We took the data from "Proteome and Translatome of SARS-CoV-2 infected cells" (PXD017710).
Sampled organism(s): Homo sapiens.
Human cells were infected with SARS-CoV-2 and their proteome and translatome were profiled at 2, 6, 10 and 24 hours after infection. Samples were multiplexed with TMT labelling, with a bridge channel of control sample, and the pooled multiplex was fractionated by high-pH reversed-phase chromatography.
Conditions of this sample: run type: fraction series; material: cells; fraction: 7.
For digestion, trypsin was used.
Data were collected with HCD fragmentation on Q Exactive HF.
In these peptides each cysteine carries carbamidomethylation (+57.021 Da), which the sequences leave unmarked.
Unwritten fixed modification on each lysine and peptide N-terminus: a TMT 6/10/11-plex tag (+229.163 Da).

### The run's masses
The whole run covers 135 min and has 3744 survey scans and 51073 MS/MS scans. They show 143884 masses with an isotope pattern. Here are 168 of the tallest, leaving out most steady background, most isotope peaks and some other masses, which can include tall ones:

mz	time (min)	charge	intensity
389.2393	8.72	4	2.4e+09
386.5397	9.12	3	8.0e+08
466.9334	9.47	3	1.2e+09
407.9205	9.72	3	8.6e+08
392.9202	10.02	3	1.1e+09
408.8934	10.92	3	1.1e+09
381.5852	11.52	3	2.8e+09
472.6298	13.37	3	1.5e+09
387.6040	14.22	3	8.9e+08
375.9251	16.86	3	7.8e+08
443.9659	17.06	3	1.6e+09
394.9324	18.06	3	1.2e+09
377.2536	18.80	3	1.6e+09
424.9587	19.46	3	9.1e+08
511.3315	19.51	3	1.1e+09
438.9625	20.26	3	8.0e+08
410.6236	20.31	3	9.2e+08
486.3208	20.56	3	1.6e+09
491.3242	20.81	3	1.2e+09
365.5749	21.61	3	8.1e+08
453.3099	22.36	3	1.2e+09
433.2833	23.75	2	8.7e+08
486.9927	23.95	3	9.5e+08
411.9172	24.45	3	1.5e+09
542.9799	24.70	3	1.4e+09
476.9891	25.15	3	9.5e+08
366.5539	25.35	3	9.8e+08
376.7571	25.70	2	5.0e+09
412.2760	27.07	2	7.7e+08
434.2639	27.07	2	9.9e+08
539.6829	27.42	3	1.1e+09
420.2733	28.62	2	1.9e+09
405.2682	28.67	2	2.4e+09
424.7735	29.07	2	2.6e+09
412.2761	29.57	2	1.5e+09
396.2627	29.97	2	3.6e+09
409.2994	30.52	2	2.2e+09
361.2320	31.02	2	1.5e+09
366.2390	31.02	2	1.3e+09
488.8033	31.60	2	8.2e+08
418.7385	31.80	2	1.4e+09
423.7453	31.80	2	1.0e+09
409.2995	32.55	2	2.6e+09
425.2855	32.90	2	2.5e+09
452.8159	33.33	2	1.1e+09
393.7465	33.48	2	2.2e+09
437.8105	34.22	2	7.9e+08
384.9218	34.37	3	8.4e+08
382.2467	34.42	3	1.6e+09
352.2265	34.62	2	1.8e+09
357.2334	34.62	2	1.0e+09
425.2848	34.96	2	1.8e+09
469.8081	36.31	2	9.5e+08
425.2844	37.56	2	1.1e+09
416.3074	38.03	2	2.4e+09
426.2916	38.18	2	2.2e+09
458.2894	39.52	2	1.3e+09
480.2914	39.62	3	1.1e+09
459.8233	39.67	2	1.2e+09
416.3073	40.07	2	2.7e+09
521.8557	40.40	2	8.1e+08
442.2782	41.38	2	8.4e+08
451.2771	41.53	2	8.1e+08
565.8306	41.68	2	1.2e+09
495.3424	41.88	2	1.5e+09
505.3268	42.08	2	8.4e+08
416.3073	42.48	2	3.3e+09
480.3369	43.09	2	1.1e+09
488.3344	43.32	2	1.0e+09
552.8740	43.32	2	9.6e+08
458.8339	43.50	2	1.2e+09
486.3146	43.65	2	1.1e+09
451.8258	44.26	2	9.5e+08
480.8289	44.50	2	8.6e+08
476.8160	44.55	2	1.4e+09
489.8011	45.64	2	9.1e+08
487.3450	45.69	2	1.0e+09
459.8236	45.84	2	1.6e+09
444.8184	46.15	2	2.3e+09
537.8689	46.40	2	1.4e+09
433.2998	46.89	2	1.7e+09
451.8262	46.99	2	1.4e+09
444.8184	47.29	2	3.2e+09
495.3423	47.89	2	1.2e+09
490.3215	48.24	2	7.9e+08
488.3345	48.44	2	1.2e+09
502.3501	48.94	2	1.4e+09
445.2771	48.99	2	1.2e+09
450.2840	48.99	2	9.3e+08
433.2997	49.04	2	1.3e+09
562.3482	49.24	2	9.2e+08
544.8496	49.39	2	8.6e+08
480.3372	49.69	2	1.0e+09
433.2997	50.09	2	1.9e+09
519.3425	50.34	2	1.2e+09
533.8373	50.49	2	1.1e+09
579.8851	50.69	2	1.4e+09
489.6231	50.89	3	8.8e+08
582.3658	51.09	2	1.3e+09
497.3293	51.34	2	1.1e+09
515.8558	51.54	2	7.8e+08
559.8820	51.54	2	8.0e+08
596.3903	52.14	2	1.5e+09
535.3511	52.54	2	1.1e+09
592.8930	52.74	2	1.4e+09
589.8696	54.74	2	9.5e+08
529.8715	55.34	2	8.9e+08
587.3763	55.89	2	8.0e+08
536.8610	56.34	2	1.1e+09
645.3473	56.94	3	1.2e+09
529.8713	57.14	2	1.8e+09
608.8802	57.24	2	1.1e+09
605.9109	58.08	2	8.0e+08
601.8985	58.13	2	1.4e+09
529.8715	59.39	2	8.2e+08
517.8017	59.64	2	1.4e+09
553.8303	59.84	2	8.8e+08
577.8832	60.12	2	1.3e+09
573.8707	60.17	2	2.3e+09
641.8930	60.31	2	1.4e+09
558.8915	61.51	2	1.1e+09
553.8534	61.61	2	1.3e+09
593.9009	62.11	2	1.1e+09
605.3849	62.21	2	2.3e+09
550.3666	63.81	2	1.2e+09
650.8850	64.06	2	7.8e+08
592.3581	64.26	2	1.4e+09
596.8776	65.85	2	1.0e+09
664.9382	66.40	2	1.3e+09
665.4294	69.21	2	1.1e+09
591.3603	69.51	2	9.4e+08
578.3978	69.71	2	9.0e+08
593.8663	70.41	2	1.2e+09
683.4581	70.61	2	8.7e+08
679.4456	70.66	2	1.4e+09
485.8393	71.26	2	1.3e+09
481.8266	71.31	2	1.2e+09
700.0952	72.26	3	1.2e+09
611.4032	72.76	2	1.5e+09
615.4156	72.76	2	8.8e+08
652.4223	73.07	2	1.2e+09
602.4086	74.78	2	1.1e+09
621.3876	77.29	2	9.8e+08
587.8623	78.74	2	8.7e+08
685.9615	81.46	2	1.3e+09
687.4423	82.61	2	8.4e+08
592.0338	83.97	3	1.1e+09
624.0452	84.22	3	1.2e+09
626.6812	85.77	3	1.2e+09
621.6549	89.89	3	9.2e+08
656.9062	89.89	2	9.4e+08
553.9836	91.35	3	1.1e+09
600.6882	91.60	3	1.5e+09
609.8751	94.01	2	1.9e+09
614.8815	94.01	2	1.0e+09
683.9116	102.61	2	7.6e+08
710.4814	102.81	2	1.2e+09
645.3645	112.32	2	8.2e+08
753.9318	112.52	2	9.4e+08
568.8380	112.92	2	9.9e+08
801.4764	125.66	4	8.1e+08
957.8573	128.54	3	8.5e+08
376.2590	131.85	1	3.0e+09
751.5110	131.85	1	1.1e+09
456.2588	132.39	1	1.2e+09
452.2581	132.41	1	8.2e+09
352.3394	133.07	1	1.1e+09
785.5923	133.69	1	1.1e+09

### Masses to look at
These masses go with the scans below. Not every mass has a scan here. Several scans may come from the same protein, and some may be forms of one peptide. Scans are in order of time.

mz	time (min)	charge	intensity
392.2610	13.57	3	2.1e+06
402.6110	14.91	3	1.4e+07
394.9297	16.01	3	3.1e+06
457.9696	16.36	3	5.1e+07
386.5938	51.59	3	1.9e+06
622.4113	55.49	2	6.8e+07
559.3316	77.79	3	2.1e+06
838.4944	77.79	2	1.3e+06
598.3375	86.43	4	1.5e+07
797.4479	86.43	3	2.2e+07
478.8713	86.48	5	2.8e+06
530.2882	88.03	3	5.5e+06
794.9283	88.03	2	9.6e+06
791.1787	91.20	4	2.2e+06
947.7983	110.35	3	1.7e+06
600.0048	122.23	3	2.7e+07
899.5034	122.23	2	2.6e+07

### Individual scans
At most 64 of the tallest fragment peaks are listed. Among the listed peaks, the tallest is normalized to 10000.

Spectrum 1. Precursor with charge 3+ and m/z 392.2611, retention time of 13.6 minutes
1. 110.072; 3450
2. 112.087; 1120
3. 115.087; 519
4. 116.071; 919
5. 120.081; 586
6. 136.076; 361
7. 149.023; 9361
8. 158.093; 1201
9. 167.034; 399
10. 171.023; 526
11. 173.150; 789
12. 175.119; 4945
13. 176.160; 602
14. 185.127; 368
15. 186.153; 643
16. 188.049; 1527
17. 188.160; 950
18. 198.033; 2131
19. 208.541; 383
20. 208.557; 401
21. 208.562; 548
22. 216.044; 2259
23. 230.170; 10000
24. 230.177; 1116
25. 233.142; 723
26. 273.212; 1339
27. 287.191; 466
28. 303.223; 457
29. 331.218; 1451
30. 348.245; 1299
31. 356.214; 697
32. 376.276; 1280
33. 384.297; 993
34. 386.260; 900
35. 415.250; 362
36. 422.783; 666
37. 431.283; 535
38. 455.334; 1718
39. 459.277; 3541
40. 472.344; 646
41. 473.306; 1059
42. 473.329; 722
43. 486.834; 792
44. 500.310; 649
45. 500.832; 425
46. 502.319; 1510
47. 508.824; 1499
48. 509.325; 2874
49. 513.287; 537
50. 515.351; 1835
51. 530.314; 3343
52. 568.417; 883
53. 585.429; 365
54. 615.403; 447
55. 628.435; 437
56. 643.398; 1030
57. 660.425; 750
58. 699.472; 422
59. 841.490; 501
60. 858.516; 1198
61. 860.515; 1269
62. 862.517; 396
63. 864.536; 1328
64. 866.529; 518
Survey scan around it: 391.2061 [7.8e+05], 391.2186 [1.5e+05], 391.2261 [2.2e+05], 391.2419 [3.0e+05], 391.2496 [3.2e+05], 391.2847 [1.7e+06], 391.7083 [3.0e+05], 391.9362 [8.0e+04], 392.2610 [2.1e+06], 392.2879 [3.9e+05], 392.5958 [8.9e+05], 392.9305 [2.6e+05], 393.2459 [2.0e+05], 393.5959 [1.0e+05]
Annotated peaks: 175.12 is y1, 459.28 is b3, 530.31 is b4, 643.40 is b5, 500.83 is b6(2+), 158.09 is y1-NH3, 515.35 is y2-NH3, 628.44 is y3-NH3, 699.47 is y4-NH3, 273.21 is a1, 431.28 is a3, 502.32 is a4, 615.40 is a5, 386.26 is precursor-H2O(3+), 112.09 is immonium R-NH3, 230.17 is whole tag
Possible peptides: {"AGTALKR": "90%"}
From: Ubiquitin-conjugating enzyme E2 G2 (UBE2G2, P60604)

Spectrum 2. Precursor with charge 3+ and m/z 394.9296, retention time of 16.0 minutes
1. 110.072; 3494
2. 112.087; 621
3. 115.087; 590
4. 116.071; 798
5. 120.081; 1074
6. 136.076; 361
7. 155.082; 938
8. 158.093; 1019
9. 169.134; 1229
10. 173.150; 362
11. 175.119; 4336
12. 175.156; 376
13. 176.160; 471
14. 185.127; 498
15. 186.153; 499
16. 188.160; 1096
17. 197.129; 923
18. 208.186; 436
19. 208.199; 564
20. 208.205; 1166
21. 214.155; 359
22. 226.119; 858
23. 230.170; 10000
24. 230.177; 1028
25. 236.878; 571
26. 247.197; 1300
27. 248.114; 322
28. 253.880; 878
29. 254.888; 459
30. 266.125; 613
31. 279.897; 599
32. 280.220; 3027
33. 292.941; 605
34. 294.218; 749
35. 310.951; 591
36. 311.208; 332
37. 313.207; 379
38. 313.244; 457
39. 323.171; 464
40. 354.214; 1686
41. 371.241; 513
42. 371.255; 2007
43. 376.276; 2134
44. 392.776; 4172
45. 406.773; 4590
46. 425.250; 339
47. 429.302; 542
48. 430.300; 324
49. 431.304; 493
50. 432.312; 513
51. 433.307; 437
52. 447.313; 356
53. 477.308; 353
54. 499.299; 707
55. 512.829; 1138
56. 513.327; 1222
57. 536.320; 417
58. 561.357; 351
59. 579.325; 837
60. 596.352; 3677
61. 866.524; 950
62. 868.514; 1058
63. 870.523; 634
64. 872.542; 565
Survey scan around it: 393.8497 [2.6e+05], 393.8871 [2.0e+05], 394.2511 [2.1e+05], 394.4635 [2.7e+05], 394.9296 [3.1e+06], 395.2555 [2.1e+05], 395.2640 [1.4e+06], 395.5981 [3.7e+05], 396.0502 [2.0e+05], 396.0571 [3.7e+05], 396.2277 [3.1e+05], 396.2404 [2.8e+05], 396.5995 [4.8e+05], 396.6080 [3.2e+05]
Annotated peaks: 175.12 is y1, 499.30 is y5, 596.35 is y6, 294.22 is b1(2+), 158.09 is y1-NH3, 579.33 is y6-NH3, 112.09 is immonium R-NH3, 230.17 is whole tag
Possible peptides: {"KPPAVGR": "85%"}
From: Dehydrodolichyl diphosphate synthase complex subunit NUS1 (NUS1, Q96E22)

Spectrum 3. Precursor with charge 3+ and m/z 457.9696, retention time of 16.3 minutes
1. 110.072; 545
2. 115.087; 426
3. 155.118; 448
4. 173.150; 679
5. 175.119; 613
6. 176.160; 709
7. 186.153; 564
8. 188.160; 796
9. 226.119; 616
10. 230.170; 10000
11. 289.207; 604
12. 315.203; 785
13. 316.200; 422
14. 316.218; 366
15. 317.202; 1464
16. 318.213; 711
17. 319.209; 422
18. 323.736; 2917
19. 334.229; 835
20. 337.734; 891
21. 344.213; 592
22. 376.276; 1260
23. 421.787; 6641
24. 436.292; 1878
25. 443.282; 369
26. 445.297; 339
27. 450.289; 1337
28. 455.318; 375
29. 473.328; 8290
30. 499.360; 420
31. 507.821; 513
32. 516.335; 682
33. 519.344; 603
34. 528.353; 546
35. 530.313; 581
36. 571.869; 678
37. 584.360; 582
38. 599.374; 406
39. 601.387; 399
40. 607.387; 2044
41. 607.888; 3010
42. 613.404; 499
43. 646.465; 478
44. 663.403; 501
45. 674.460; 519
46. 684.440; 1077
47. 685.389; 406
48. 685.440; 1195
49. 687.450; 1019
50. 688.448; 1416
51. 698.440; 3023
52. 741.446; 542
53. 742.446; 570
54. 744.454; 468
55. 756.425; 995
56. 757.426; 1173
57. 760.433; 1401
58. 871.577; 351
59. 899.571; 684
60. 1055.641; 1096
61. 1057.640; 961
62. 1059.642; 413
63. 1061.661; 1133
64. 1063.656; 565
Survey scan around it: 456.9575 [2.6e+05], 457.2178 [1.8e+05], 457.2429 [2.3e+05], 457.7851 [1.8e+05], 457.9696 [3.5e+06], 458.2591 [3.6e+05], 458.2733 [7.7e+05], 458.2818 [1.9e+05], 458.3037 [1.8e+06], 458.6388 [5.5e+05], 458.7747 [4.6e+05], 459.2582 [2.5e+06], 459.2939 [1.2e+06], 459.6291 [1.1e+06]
Annotated peaks: 376.28 is y1, 473.33 is y2, 871.58 is y6, 436.29 is y6(2+), 613.40 is b4, 455.32 is y2-H2O, 230.17 is whole tag
Possible peptides: {"GRGLVVSPK picked at isotope +1": "65%"}
From: Thioredoxin-like protein 4A (TXNL4A, P83876), if the peptide is right

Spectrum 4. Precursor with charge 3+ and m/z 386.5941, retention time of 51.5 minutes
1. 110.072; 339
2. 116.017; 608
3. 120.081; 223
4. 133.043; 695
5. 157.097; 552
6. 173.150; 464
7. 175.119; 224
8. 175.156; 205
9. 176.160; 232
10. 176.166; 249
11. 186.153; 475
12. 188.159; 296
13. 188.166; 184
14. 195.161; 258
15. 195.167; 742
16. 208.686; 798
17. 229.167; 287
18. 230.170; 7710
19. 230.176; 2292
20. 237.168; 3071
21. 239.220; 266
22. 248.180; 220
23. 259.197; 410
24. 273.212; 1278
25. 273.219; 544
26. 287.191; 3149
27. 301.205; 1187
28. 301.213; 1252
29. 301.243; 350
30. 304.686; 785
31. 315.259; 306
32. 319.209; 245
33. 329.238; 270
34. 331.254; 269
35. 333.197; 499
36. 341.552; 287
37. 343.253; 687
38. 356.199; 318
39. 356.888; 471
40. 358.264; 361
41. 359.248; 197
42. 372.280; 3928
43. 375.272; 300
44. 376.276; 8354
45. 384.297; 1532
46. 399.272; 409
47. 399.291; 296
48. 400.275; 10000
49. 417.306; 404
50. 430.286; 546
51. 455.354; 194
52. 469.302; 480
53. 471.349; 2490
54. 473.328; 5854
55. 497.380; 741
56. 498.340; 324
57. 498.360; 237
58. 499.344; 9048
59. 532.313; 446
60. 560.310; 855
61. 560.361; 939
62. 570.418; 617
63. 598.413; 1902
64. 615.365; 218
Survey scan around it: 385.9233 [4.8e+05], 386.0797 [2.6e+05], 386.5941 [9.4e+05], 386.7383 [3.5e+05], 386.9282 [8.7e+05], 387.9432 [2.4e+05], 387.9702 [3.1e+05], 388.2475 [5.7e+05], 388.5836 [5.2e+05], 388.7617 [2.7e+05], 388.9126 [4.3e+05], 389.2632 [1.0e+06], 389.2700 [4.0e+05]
Annotated peaks: 376.28 is y1, 473.33 is y2, 237.17 is y2(2+), 560.36 is y3, 287.19 is b1, 400.28 is b2, 499.34 is b3, 598.41 is b4, 358.26 is y1-H2O, 359.25 is y1-NH3, 259.20 is a1, 372.28 is a2, 471.35 is a3, 570.42 is a4, 230.17 is whole tag
Possible peptides: {"GLVVSPK": "65%", "AVVVSPK": "30%"}
From: Thioredoxin-like protein 4A (TXNL4A, P83876), if the peptide is right

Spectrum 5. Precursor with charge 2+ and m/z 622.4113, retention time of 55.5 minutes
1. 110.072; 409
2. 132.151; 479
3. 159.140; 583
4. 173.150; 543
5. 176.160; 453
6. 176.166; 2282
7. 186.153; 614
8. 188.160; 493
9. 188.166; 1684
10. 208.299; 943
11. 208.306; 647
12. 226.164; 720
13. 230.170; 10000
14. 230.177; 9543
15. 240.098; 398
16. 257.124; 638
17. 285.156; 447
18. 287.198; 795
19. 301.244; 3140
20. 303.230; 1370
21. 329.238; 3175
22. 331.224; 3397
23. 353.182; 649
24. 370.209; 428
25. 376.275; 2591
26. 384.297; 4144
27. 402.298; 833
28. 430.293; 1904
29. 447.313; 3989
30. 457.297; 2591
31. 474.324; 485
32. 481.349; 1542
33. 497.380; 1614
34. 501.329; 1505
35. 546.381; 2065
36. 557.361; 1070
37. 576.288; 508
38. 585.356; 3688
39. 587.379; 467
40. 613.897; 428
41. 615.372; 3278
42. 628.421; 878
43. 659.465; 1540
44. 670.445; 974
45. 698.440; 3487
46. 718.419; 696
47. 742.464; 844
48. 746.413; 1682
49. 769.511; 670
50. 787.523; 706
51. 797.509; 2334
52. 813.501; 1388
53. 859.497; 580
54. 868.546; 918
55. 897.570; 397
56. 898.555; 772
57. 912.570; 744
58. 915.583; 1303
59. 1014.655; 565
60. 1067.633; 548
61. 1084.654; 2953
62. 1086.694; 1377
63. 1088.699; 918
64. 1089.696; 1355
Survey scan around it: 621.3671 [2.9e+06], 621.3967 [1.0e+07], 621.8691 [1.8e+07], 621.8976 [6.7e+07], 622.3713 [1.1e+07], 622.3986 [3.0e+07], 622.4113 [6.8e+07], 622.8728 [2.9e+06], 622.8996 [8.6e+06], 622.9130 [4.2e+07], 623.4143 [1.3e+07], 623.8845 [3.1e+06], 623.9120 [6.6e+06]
Annotated peaks: 376.28 is y1, 447.31 is y2, 546.38 is y3, 659.47 is y4, 787.52 is y5, 915.58 is y6, 329.24 is b1, 457.30 is b2, 585.36 is b3, 698.44 is b4, 797.51 is b5, 868.55 is b6, 898.56 is y6-NH3, 301.24 is a1, 557.36 is a3, 670.45 is a4, 769.51 is a5, 613.90 is precursor-NH3(2+), 370.21 is int. QQL, 230.17 is whole tag
Possible peptides: {"VQQLVAK": "99%"}
From: Lipid droplet-regulating VLDL assembly factor AUP1 (AUP1, Q9Y679)

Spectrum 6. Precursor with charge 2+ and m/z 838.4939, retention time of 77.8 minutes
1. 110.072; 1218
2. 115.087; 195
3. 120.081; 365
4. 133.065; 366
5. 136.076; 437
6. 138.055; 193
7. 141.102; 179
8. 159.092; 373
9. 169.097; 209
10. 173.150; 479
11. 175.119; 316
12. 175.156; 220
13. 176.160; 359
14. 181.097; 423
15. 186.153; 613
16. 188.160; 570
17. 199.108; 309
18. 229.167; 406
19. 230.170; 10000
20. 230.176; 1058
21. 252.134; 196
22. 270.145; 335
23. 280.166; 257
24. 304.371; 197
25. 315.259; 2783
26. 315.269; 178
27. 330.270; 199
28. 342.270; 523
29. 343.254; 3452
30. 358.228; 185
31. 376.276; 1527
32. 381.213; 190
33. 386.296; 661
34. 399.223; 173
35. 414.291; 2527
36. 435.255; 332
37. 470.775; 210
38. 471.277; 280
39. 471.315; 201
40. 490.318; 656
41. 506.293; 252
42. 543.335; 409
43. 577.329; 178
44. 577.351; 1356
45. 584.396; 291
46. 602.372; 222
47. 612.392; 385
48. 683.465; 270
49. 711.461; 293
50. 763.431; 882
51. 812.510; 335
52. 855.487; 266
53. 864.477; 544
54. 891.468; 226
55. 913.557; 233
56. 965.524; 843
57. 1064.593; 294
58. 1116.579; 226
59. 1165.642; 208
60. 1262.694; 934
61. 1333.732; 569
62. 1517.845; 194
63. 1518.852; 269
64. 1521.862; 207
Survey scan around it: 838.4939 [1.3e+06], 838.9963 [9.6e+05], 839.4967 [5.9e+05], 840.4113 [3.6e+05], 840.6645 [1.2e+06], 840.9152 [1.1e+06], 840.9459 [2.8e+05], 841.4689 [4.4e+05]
Annotated peaks: 376.28 is y1, 490.32 is y2, 577.35 is y3, 763.43 is y4, 864.48 is y5, 965.52 is y6, 1064.59 is y7, 1165.64 is y8, 1262.69 is y9, 1333.73 is y10, 343.25 is b1, 414.29 is b2, 612.39 is b4, 711.46 is b5, 812.51 is b6, 913.56 is b7, 315.26 is a1, 386.30 is a2, 584.40 is a4, 683.47 is a5, 141.10 is int. AP-CO, 169.10 is int. AP, 181.10 is int. PT-H2O, 199.11 is int. PT, 252.13 is int. APT-H2O, 270.15 is int. APT, 399.22 is int. PTVT, 159.09 is immonium W, 230.17 is whole tag
Possible peptides: {"IAPTVTTWSNK": "99%"}
From: Isoform 7 of Protein transport protein Sec31A (SEC31A, O94979-7)

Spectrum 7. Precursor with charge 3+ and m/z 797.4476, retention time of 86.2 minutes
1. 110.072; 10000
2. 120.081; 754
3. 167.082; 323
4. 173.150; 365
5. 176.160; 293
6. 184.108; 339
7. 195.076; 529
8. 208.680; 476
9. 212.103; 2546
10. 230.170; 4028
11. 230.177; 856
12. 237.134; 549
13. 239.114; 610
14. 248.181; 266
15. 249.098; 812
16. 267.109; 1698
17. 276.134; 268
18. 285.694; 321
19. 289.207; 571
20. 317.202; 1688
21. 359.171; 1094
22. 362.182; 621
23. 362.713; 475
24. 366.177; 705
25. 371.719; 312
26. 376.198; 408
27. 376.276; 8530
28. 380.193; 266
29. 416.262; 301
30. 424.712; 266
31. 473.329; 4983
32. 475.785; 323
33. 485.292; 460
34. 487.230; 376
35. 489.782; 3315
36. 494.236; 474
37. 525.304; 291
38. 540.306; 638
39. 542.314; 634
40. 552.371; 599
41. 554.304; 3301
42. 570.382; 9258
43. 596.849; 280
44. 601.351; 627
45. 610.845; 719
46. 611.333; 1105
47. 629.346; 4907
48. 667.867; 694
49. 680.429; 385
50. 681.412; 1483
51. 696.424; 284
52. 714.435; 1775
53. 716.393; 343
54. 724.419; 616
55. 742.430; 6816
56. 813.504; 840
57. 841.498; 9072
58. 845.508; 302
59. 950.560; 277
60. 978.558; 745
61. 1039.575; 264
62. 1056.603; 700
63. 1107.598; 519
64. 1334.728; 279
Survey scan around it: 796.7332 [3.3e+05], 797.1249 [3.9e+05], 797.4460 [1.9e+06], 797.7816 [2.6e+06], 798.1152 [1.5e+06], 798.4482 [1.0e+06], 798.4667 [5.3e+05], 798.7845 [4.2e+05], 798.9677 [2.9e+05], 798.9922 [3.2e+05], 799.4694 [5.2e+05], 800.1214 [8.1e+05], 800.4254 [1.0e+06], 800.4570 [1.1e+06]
Annotated peaks: 376.28 is y1, 473.33 is y2, 570.38 is y3, 285.69 is y3(2+), 845.51 is y5, 1056.60 is y7, 317.20 is b1, 485.29 is b3, 542.31 is b4, 629.35 is b5, 742.43 is b6, 841.50 is b7, 978.56 is b8, 489.78 is b8(2+), 1107.60 is b9, 554.30 is b9(2+), 610.85 is b10(2+), 1334.73 is b11, 667.87 is b11(2+), 716.39 is b12(2+), 552.37 is y3-H2O, 680.43 is y4-H2O, 681.41 is y4-NH3, 1039.58 is y7-NH3, 611.33 is b5-H2O, 724.42 is b6-H2O, 289.21 is a1, 601.35 is a5, 714.44 is a6, 813.50 is a7, 950.56 is a8, 184.11 is int. NP-CO, 212.10 is int. NP, 237.13 is int. VH, 239.11 is int. HE-CO, 249.10 is int. HE-H2O, 267.11 is int. HE, 276.13 is int. FQ, 359.17 is int. PNF, 362.18 is int. HEL-H2O, 366.18 is int. VHE, 380.19 is int. HEL, 487.23 is int. PNFQ, 494.24 is int. HELN, 525.30 is int. PAGSIV, 110.07 is immonium H, 120.08 is immonium F, 230.17 is whole tag
Possible peptides: {"SPAGSIVHELNPNFQPPK": "99%"}
From: Asparagine--tRNA ligase, cytoplasmic (NARS1, O43776)

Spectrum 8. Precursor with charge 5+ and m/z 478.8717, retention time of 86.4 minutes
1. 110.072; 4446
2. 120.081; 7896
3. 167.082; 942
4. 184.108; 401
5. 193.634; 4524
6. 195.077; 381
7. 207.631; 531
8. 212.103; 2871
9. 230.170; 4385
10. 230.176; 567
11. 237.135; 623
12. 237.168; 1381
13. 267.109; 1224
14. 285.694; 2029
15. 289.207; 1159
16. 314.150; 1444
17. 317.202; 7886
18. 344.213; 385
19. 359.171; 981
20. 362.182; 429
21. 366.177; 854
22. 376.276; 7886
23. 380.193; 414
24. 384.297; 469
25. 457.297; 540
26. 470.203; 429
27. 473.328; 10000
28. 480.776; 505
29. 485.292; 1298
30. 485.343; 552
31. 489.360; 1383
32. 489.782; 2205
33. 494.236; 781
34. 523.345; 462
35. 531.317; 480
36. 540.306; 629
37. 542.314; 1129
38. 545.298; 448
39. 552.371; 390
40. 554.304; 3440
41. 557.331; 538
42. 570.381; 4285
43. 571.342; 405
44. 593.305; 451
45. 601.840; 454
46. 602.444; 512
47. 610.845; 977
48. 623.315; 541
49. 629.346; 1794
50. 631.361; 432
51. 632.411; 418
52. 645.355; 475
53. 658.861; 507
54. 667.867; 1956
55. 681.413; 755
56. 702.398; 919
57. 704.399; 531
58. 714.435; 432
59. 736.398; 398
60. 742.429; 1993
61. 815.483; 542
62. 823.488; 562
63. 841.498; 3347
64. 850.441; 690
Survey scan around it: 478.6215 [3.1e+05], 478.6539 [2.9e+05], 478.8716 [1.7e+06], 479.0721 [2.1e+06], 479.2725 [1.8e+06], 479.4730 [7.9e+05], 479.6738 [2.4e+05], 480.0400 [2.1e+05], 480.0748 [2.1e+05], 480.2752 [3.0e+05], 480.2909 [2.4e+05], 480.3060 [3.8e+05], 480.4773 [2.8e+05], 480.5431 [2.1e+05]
The same neutral mass as scan 7, at another charge and at about the same time. Shared peaks include scan 7's b8(2+), b9(2+), b10(2+), b11(2+), y1, y2, y3 and y3(2+).
Annotated peaks: 376.28 is y1, 473.33 is y2, 237.17 is y2(2+), 570.38 is y3, 285.69 is y3(2+), 317.20 is b1, 485.29 is b3, 542.31 is b4, 629.35 is b5, 742.43 is b6, 841.50 is b7, 489.78 is b8(2+), 554.30 is b9(2+), 610.85 is b10(2+), 667.87 is b11(2+), 552.37 is y3-H2O, 681.41 is y4-NH3, 823.49 is b7-H2O, 480.78 is b8-H2O(2+), 545.30 is b9-H2O(2+), 601.84 is b10-H2O(2+), 658.86 is b11-H2O(2+), 289.21 is a1, 457.30 is a3, 714.44 is a6, 184.11 is int. NP-CO, 212.10 is int. NP, 237.14 is int. VH, 267.11 is int. HE, 359.17 is int. PNF, 362.18 is int. HEL-H2O, 366.18 is int. VHE, 380.19 is int. HEL, 494.24 is int. HELN, 110.07 is immonium H, 120.08 is immonium F, 230.17 is whole tag
Possible peptides: {"SPAGSIVHELNPNFQPPK": "99%"}
From: Asparagine--tRNA ligase, cytoplasmic (NARS1, O43776)

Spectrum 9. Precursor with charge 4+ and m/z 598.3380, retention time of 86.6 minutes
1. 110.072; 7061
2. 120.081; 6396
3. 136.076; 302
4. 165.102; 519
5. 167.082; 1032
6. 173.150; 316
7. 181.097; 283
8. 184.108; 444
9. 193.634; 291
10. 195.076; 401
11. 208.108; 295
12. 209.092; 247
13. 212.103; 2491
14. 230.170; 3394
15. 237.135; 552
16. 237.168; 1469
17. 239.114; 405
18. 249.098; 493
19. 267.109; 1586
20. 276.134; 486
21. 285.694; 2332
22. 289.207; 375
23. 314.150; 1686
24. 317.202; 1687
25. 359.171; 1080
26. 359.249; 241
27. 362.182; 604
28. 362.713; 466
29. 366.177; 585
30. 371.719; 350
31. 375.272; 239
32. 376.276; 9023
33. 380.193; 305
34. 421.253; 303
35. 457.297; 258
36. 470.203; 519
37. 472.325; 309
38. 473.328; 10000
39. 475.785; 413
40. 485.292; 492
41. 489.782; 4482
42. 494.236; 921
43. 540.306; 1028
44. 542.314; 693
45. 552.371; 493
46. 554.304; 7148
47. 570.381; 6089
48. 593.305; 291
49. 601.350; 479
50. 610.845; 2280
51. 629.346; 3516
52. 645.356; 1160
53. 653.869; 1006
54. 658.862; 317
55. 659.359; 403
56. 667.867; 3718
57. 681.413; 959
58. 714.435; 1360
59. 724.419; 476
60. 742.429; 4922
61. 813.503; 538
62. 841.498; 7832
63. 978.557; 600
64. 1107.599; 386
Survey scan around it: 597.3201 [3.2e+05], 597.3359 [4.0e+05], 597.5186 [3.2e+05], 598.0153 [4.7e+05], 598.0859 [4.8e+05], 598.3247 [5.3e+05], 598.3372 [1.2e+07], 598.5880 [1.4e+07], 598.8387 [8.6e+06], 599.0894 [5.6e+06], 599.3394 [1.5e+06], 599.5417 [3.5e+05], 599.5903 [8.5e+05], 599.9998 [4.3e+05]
The same neutral mass as scan 8, in a different charge state and at about the same time. Recurring here: that scan's b9(2+), b10(2+), b11(2+), y1, y2, y2(2+), y3 and y3(2+).
Annotated peaks: 376.28 is y1, 473.33 is y2, 237.17 is y2(2+), 570.38 is y3, 285.69 is y3(2+), 317.20 is b1, 485.29 is b3, 542.31 is b4, 629.35 is b5, 742.43 is b6, 841.50 is b7, 978.56 is b8, 489.78 is b8(2+), 1107.60 is b9, 554.30 is b9(2+), 610.85 is b10(2+), 667.87 is b11(2+), 359.25 is y1-NH3, 552.37 is y3-H2O, 681.41 is y4-NH3, 724.42 is b6-H2O, 658.86 is b11-H2O(2+), 659.36 is b11-NH3(2+), 289.21 is a1, 457.30 is a3, 601.35 is a5, 714.44 is a6, 813.50 is a7, 184.11 is int. NP-CO, 212.10 is int. NP, 237.14 is int. VH, 239.11 is int. HE-CO, 249.10 is int. HE-H2O, 267.11 is int. HE, 276.13 is int. FQ, 359.17 is int. PNF, 362.18 is int. HEL-H2O, 366.18 is int. VHE, 380.19 is int. HEL, 494.24 is int. HELN, 110.07 is immonium H, 120.08 is immonium F, 230.17 is whole tag
Possible peptides: {"SPAGSIVHELNPNFQPPK": "99%"}
From: Asparagine--tRNA ligase, cytoplasmic (NARS1, O43776)

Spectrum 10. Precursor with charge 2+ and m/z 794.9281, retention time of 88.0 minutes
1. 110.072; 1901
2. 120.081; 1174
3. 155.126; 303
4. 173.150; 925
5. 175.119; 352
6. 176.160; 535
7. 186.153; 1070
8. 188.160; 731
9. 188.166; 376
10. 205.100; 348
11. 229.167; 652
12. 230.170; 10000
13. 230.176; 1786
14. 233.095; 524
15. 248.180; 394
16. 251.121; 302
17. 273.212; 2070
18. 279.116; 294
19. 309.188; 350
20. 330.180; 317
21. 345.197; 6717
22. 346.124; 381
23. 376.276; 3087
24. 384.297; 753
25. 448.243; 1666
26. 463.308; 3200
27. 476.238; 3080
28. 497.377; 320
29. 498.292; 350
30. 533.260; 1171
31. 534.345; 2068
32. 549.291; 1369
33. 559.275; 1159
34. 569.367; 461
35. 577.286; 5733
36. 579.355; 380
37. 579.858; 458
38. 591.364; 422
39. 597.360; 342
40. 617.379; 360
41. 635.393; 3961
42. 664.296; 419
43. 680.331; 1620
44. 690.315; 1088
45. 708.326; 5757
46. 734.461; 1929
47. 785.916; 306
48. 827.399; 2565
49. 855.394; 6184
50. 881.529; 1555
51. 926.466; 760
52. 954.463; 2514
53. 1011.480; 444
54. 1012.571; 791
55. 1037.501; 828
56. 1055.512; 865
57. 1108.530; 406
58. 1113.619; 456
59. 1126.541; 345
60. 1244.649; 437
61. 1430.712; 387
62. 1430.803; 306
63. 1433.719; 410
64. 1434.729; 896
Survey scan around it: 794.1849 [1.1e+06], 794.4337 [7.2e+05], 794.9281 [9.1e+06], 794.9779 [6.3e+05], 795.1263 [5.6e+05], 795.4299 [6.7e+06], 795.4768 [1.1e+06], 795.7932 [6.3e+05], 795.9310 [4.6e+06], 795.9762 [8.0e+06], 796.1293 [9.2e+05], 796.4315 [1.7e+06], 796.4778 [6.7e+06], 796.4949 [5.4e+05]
Annotated peaks: 376.28 is y1, 463.31 is y2, 534.35 is y3, 635.39 is y4, 734.46 is y5, 881.53 is y6, 1012.57 is y7, 1113.62 is y8, 1244.65 is y9, 345.20 is b1, 476.24 is b2, 577.29 is b3, 708.33 is b4, 855.39 is b5, 954.46 is b6, 1055.51 is b7, 1126.54 is b8, 617.38 is y4-H2O, 559.28 is b3-H2O, 690.32 is b4-H2O, 1037.50 is b7-H2O, 1108.53 is b8-H2O, 448.24 is a2, 549.29 is a3, 680.33 is a4, 827.40 is a5, 926.47 is a6, 785.92 is precursor-H2O(2+), 205.10 is int. MT-CO, 233.10 is int. MT, 251.12 is int. MF-CO, 279.12 is int. MF, 120.08 is immonium F, 230.17 is whole tag
Possible peptides: {"DMTMFVTASK": "99%"}
From: Eukaryotic translation initiation factor 3 subunit I (EIF3I, Q13347)

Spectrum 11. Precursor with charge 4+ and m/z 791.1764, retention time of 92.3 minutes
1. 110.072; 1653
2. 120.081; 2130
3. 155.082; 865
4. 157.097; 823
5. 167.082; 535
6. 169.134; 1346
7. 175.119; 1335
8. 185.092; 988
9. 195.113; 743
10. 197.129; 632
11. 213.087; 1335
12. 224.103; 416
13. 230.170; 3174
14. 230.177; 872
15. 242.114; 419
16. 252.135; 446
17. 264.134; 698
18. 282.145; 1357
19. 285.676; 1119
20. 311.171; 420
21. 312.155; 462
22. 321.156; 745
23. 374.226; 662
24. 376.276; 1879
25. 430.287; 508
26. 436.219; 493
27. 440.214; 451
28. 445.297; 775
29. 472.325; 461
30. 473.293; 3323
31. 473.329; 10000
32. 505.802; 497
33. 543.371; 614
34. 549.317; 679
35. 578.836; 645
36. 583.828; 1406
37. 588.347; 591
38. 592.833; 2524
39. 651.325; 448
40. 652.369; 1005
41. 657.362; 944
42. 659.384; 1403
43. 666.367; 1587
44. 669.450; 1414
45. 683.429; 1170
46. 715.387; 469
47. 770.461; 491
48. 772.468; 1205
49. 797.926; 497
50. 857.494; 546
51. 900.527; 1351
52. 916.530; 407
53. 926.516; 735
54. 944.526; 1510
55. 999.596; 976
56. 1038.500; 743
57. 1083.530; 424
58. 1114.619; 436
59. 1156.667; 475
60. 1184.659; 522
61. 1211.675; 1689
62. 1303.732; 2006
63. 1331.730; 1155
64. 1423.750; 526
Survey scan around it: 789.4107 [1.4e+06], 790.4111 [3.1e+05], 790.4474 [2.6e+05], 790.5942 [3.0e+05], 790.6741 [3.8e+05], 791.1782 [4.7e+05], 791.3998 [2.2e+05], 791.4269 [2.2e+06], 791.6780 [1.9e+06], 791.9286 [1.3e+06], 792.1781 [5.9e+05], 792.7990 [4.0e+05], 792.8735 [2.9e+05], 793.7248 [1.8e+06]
Annotated peaks: 175.12 is y1, 588.35 is y5, 659.38 is y6, 772.47 is y7, 900.53 is y8, 999.60 is y9, 1114.62 is y10, 1211.68 is y11, 505.80 is b7(2+), 549.32 is b8(2+), 1184.66 is b9, 592.83 is b9(2+), 1331.73 is b10, 666.37 is b10(2+), 583.83 is b9-H2O(2+), 657.36 is b10-H2O(2+), 797.93 is b13-H2O(2+), 1156.67 is a9, 1303.73 is a10, 224.10 is int. SPG-H2O, 242.11 is int. SPG, 252.14 is int. PGP, 264.13 is int. PPS-H2O, 282.15 is int. PPS, 312.16 is int. PDV, 436.22 is int. PPSPG, 440.21 is int. PDVQ, 120.08 is immonium F, 230.17 is whole tag
Possible peptides: {"LRPQSAQSSFPPSPGPSPDVQLATLAQR": "90%"}
From: Lipid droplet-regulating VLDL assembly factor AUP1 (AUP1, Q9Y679)

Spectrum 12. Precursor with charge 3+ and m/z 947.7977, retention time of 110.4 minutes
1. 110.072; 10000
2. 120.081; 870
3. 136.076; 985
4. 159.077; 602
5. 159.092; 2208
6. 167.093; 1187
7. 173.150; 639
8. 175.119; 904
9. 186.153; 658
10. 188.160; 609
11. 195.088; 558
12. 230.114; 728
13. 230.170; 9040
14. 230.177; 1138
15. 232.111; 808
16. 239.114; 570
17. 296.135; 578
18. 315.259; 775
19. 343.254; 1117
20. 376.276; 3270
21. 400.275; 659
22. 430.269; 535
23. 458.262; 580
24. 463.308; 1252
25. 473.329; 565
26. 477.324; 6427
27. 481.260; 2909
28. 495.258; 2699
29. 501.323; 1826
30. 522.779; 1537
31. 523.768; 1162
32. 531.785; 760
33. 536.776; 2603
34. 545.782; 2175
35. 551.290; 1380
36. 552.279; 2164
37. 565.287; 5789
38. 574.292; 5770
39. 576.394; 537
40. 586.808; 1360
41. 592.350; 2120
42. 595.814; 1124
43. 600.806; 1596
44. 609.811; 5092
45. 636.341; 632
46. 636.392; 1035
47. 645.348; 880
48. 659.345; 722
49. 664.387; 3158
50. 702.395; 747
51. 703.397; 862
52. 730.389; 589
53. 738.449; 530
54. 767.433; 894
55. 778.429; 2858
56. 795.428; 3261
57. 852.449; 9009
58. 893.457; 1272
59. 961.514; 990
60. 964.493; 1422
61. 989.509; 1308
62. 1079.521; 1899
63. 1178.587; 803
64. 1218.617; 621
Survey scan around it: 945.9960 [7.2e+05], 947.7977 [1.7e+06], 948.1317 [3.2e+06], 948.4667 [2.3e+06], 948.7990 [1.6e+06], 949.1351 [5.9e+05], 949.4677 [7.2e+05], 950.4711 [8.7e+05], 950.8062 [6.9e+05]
Annotated peaks: 376.28 is y1, 477.32 is y2, 592.35 is y3, 778.43 is y4, 893.46 is y5, 964.49 is y6, 1079.52 is y7, 1178.59 is y8, 343.25 is b1, 400.28 is b2, 501.32 is b3, 664.39 is b4, 795.43 is b5, 852.45 is b6, 989.51 is b7, 495.26 is b7(2+), 545.78 is b8(2+), 574.29 is b9(2+), 1218.62 is b10, 609.81 is b10(2+), 659.35 is b11(2+), 536.78 is b8-H2O(2+), 565.29 is b9-H2O(2+), 600.81 is b10-H2O(2+), 315.26 is a1, 473.33 is a3, 636.39 is a4, 767.43 is a5, 961.51 is a7, 159.08 is int. GT, 167.09 is int. GH-CO, 195.09 is int. GH, 230.11 is int. TGA, 239.11 is int. HT, 296.14 is int. GHT, 110.07 is immonium H, 136.08 is immonium Y, 159.09 is immonium W, 230.17 is whole tag
Possible peptides: {"LGTYMGHTGAVWCVDADWDTK": "99%"}
From: Eukaryotic translation initiation factor 3 subunit I (EIF3I, Q13347)

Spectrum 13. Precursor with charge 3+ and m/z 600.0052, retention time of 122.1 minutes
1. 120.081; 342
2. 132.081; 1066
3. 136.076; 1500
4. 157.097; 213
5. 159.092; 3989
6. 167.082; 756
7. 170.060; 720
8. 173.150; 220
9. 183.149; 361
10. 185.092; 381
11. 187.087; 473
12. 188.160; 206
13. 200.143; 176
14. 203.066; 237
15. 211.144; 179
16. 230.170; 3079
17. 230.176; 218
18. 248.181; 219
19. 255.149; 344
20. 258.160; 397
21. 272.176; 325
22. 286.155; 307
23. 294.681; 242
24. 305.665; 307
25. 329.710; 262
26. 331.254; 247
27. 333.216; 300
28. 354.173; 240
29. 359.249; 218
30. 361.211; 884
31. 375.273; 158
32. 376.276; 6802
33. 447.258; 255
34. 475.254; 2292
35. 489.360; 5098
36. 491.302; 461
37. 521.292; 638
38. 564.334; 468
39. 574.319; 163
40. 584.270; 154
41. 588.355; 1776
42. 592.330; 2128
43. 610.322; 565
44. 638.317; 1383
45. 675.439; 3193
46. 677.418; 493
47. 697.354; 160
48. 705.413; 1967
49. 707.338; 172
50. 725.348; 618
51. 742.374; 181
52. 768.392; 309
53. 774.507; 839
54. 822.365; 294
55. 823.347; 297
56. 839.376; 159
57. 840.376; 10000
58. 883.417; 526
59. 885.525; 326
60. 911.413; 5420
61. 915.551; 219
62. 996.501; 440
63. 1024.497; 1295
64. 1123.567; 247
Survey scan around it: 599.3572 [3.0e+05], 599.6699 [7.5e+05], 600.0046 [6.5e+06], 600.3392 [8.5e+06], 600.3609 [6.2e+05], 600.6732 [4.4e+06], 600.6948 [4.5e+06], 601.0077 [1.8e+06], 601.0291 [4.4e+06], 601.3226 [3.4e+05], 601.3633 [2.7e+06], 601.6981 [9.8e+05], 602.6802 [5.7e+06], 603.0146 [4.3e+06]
Annotated peaks: 376.28 is y1, 489.36 is y2, 675.44 is y3, 774.51 is y4, 361.21 is b1, 475.25 is b2, 638.32 is b3, 725.35 is b4, 840.38 is b5, 911.41 is b6, 1024.50 is b7, 1123.57 is b8, 359.25 is y1-NH3, 329.71 is y3-NH3(2+), 707.34 is b4-H2O, 822.37 is b5-H2O, 823.35 is b5-NH3, 333.22 is a1, 447.26 is a2, 610.32 is a3, 697.35 is a4, 883.42 is a6, 996.50 is a7, 203.07 is int. SD, 258.16 is int. VW-CO, 286.16 is int. VW, 136.08 is immonium Y, 159.09 is immonium W, 230.17 is whole tag
Possible peptides: {"MNYSDAIVWLK": "99%"}
From: Asparagine--tRNA ligase, cytoplasmic (NARS1, O43776)
Likely co-fragmented peptide: FGSAIPIPSLPDK, charge 3, m/z 600.69; its peaks: 491.30 is y2, 521.29 is b3, 588.36 is y3, 592.33 is b4, 705.41 is b5, 885.53 is y6, 915.55 is b7

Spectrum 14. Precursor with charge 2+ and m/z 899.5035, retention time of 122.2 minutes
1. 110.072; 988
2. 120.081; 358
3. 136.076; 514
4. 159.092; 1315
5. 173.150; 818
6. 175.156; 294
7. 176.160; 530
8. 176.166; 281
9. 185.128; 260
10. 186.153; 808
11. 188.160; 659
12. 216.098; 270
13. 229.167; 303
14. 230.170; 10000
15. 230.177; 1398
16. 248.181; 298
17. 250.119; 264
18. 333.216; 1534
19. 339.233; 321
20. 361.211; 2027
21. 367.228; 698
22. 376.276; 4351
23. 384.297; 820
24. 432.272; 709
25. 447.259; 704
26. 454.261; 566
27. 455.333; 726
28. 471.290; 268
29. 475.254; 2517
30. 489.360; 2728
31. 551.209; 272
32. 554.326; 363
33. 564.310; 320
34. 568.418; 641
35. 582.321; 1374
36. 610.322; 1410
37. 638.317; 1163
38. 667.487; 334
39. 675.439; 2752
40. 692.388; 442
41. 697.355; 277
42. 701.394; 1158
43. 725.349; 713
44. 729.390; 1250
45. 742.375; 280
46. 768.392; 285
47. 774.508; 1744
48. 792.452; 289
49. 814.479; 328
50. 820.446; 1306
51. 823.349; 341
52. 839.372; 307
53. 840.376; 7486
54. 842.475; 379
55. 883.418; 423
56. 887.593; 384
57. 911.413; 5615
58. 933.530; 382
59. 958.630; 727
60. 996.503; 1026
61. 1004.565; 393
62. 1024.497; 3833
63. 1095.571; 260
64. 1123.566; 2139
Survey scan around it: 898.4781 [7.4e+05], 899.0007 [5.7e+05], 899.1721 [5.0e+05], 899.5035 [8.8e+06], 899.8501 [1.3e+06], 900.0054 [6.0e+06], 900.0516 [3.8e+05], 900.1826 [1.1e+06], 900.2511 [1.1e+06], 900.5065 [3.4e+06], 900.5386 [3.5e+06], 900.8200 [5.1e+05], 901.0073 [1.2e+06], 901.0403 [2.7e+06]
The same neutral mass as scan 13, at another charge and at about the same time. The peaks in common include scan 13's b5, b6, b7, b8, y1, y2, y3 and y4.
Annotated peaks: 376.28 is y1, 489.36 is y2, 675.44 is y3, 774.51 is y4, 887.59 is y5, 958.63 is y6, 361.21 is b1, 475.25 is b2, 638.32 is b3, 725.35 is b4, 840.38 is b5, 911.41 is b6, 1024.50 is b7, 1123.57 is b8, 823.35 is b5-NH3, 333.22 is a1, 447.26 is a2, 610.32 is a3, 697.36 is a4, 883.42 is a6, 996.50 is a7, 1095.57 is a8, 185.13 is int. AI, 136.08 is immonium Y, 159.09 is immonium W, 230.17 is whole tag
Possible peptides: {"MNYSDAIVWLK": "99%"}
From: Asparagine--tRNA ligase, cytoplasmic (NARS1, O43776)

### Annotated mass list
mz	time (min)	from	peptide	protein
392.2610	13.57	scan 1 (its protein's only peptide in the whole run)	AGTALKR	UBE2G2 (rests on one peptide)
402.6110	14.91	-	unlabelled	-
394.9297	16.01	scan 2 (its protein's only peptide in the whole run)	KPPAVGR	NUS1 (rests on one peptide)
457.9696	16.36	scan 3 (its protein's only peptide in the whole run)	GRGLVVSPK picked at isotope +1 (uncertain)	TXNL4A, if the peptide is right (rests on one peptide)
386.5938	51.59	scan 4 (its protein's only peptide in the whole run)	GLVVSPK (uncertain)	TXNL4A, if the peptide is right (rests on one peptide)
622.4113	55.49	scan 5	VQQLVAK	AUP1
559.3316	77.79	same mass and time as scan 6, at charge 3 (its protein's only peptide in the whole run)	IAPTVTTWSNK	SEC31A (rests on one peptide)
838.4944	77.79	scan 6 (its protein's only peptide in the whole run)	IAPTVTTWSNK	SEC31A (rests on one peptide)
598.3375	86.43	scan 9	SPAGSIVHELNPNFQPPK	NARS1
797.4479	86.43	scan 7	SPAGSIVHELNPNFQPPK	NARS1
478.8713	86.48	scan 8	SPAGSIVHELNPNFQPPK	NARS1
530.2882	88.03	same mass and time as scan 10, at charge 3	DMTMFVTASK	EIF3I
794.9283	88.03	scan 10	DMTMFVTASK	EIF3I
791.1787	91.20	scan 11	LRPQSAQSSFPPSPGPSPDVQLATLAQR	AUP1
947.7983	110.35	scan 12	LGTYMGHTGAVWCVDADWDTK	EIF3I
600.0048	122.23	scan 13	MNYSDAIVWLK	NARS1
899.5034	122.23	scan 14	MNYSDAIVWLK	NARS1

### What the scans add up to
- Scans 5 and 11: 2 peptides of Lipid droplet-regulating VLDL assembly factor AUP1 (AUP1, Q9Y679). These scans cover residues 244-250 and 276-303 of its 410 residues.
- Scans 7, 8, 9, 13 and 14: 2 peptides of Asparagine--tRNA ligase, cytoplasmic (NARS1, O43776). These scans cover residues 368-385 and 391-401 of its 548 residues.
- Scans 10 and 12: 2 peptides of Eukaryotic translation initiation factor 3 subunit I (EIF3I, Q13347). These scans cover residues 45-65 and 199-208 of its 325 residues.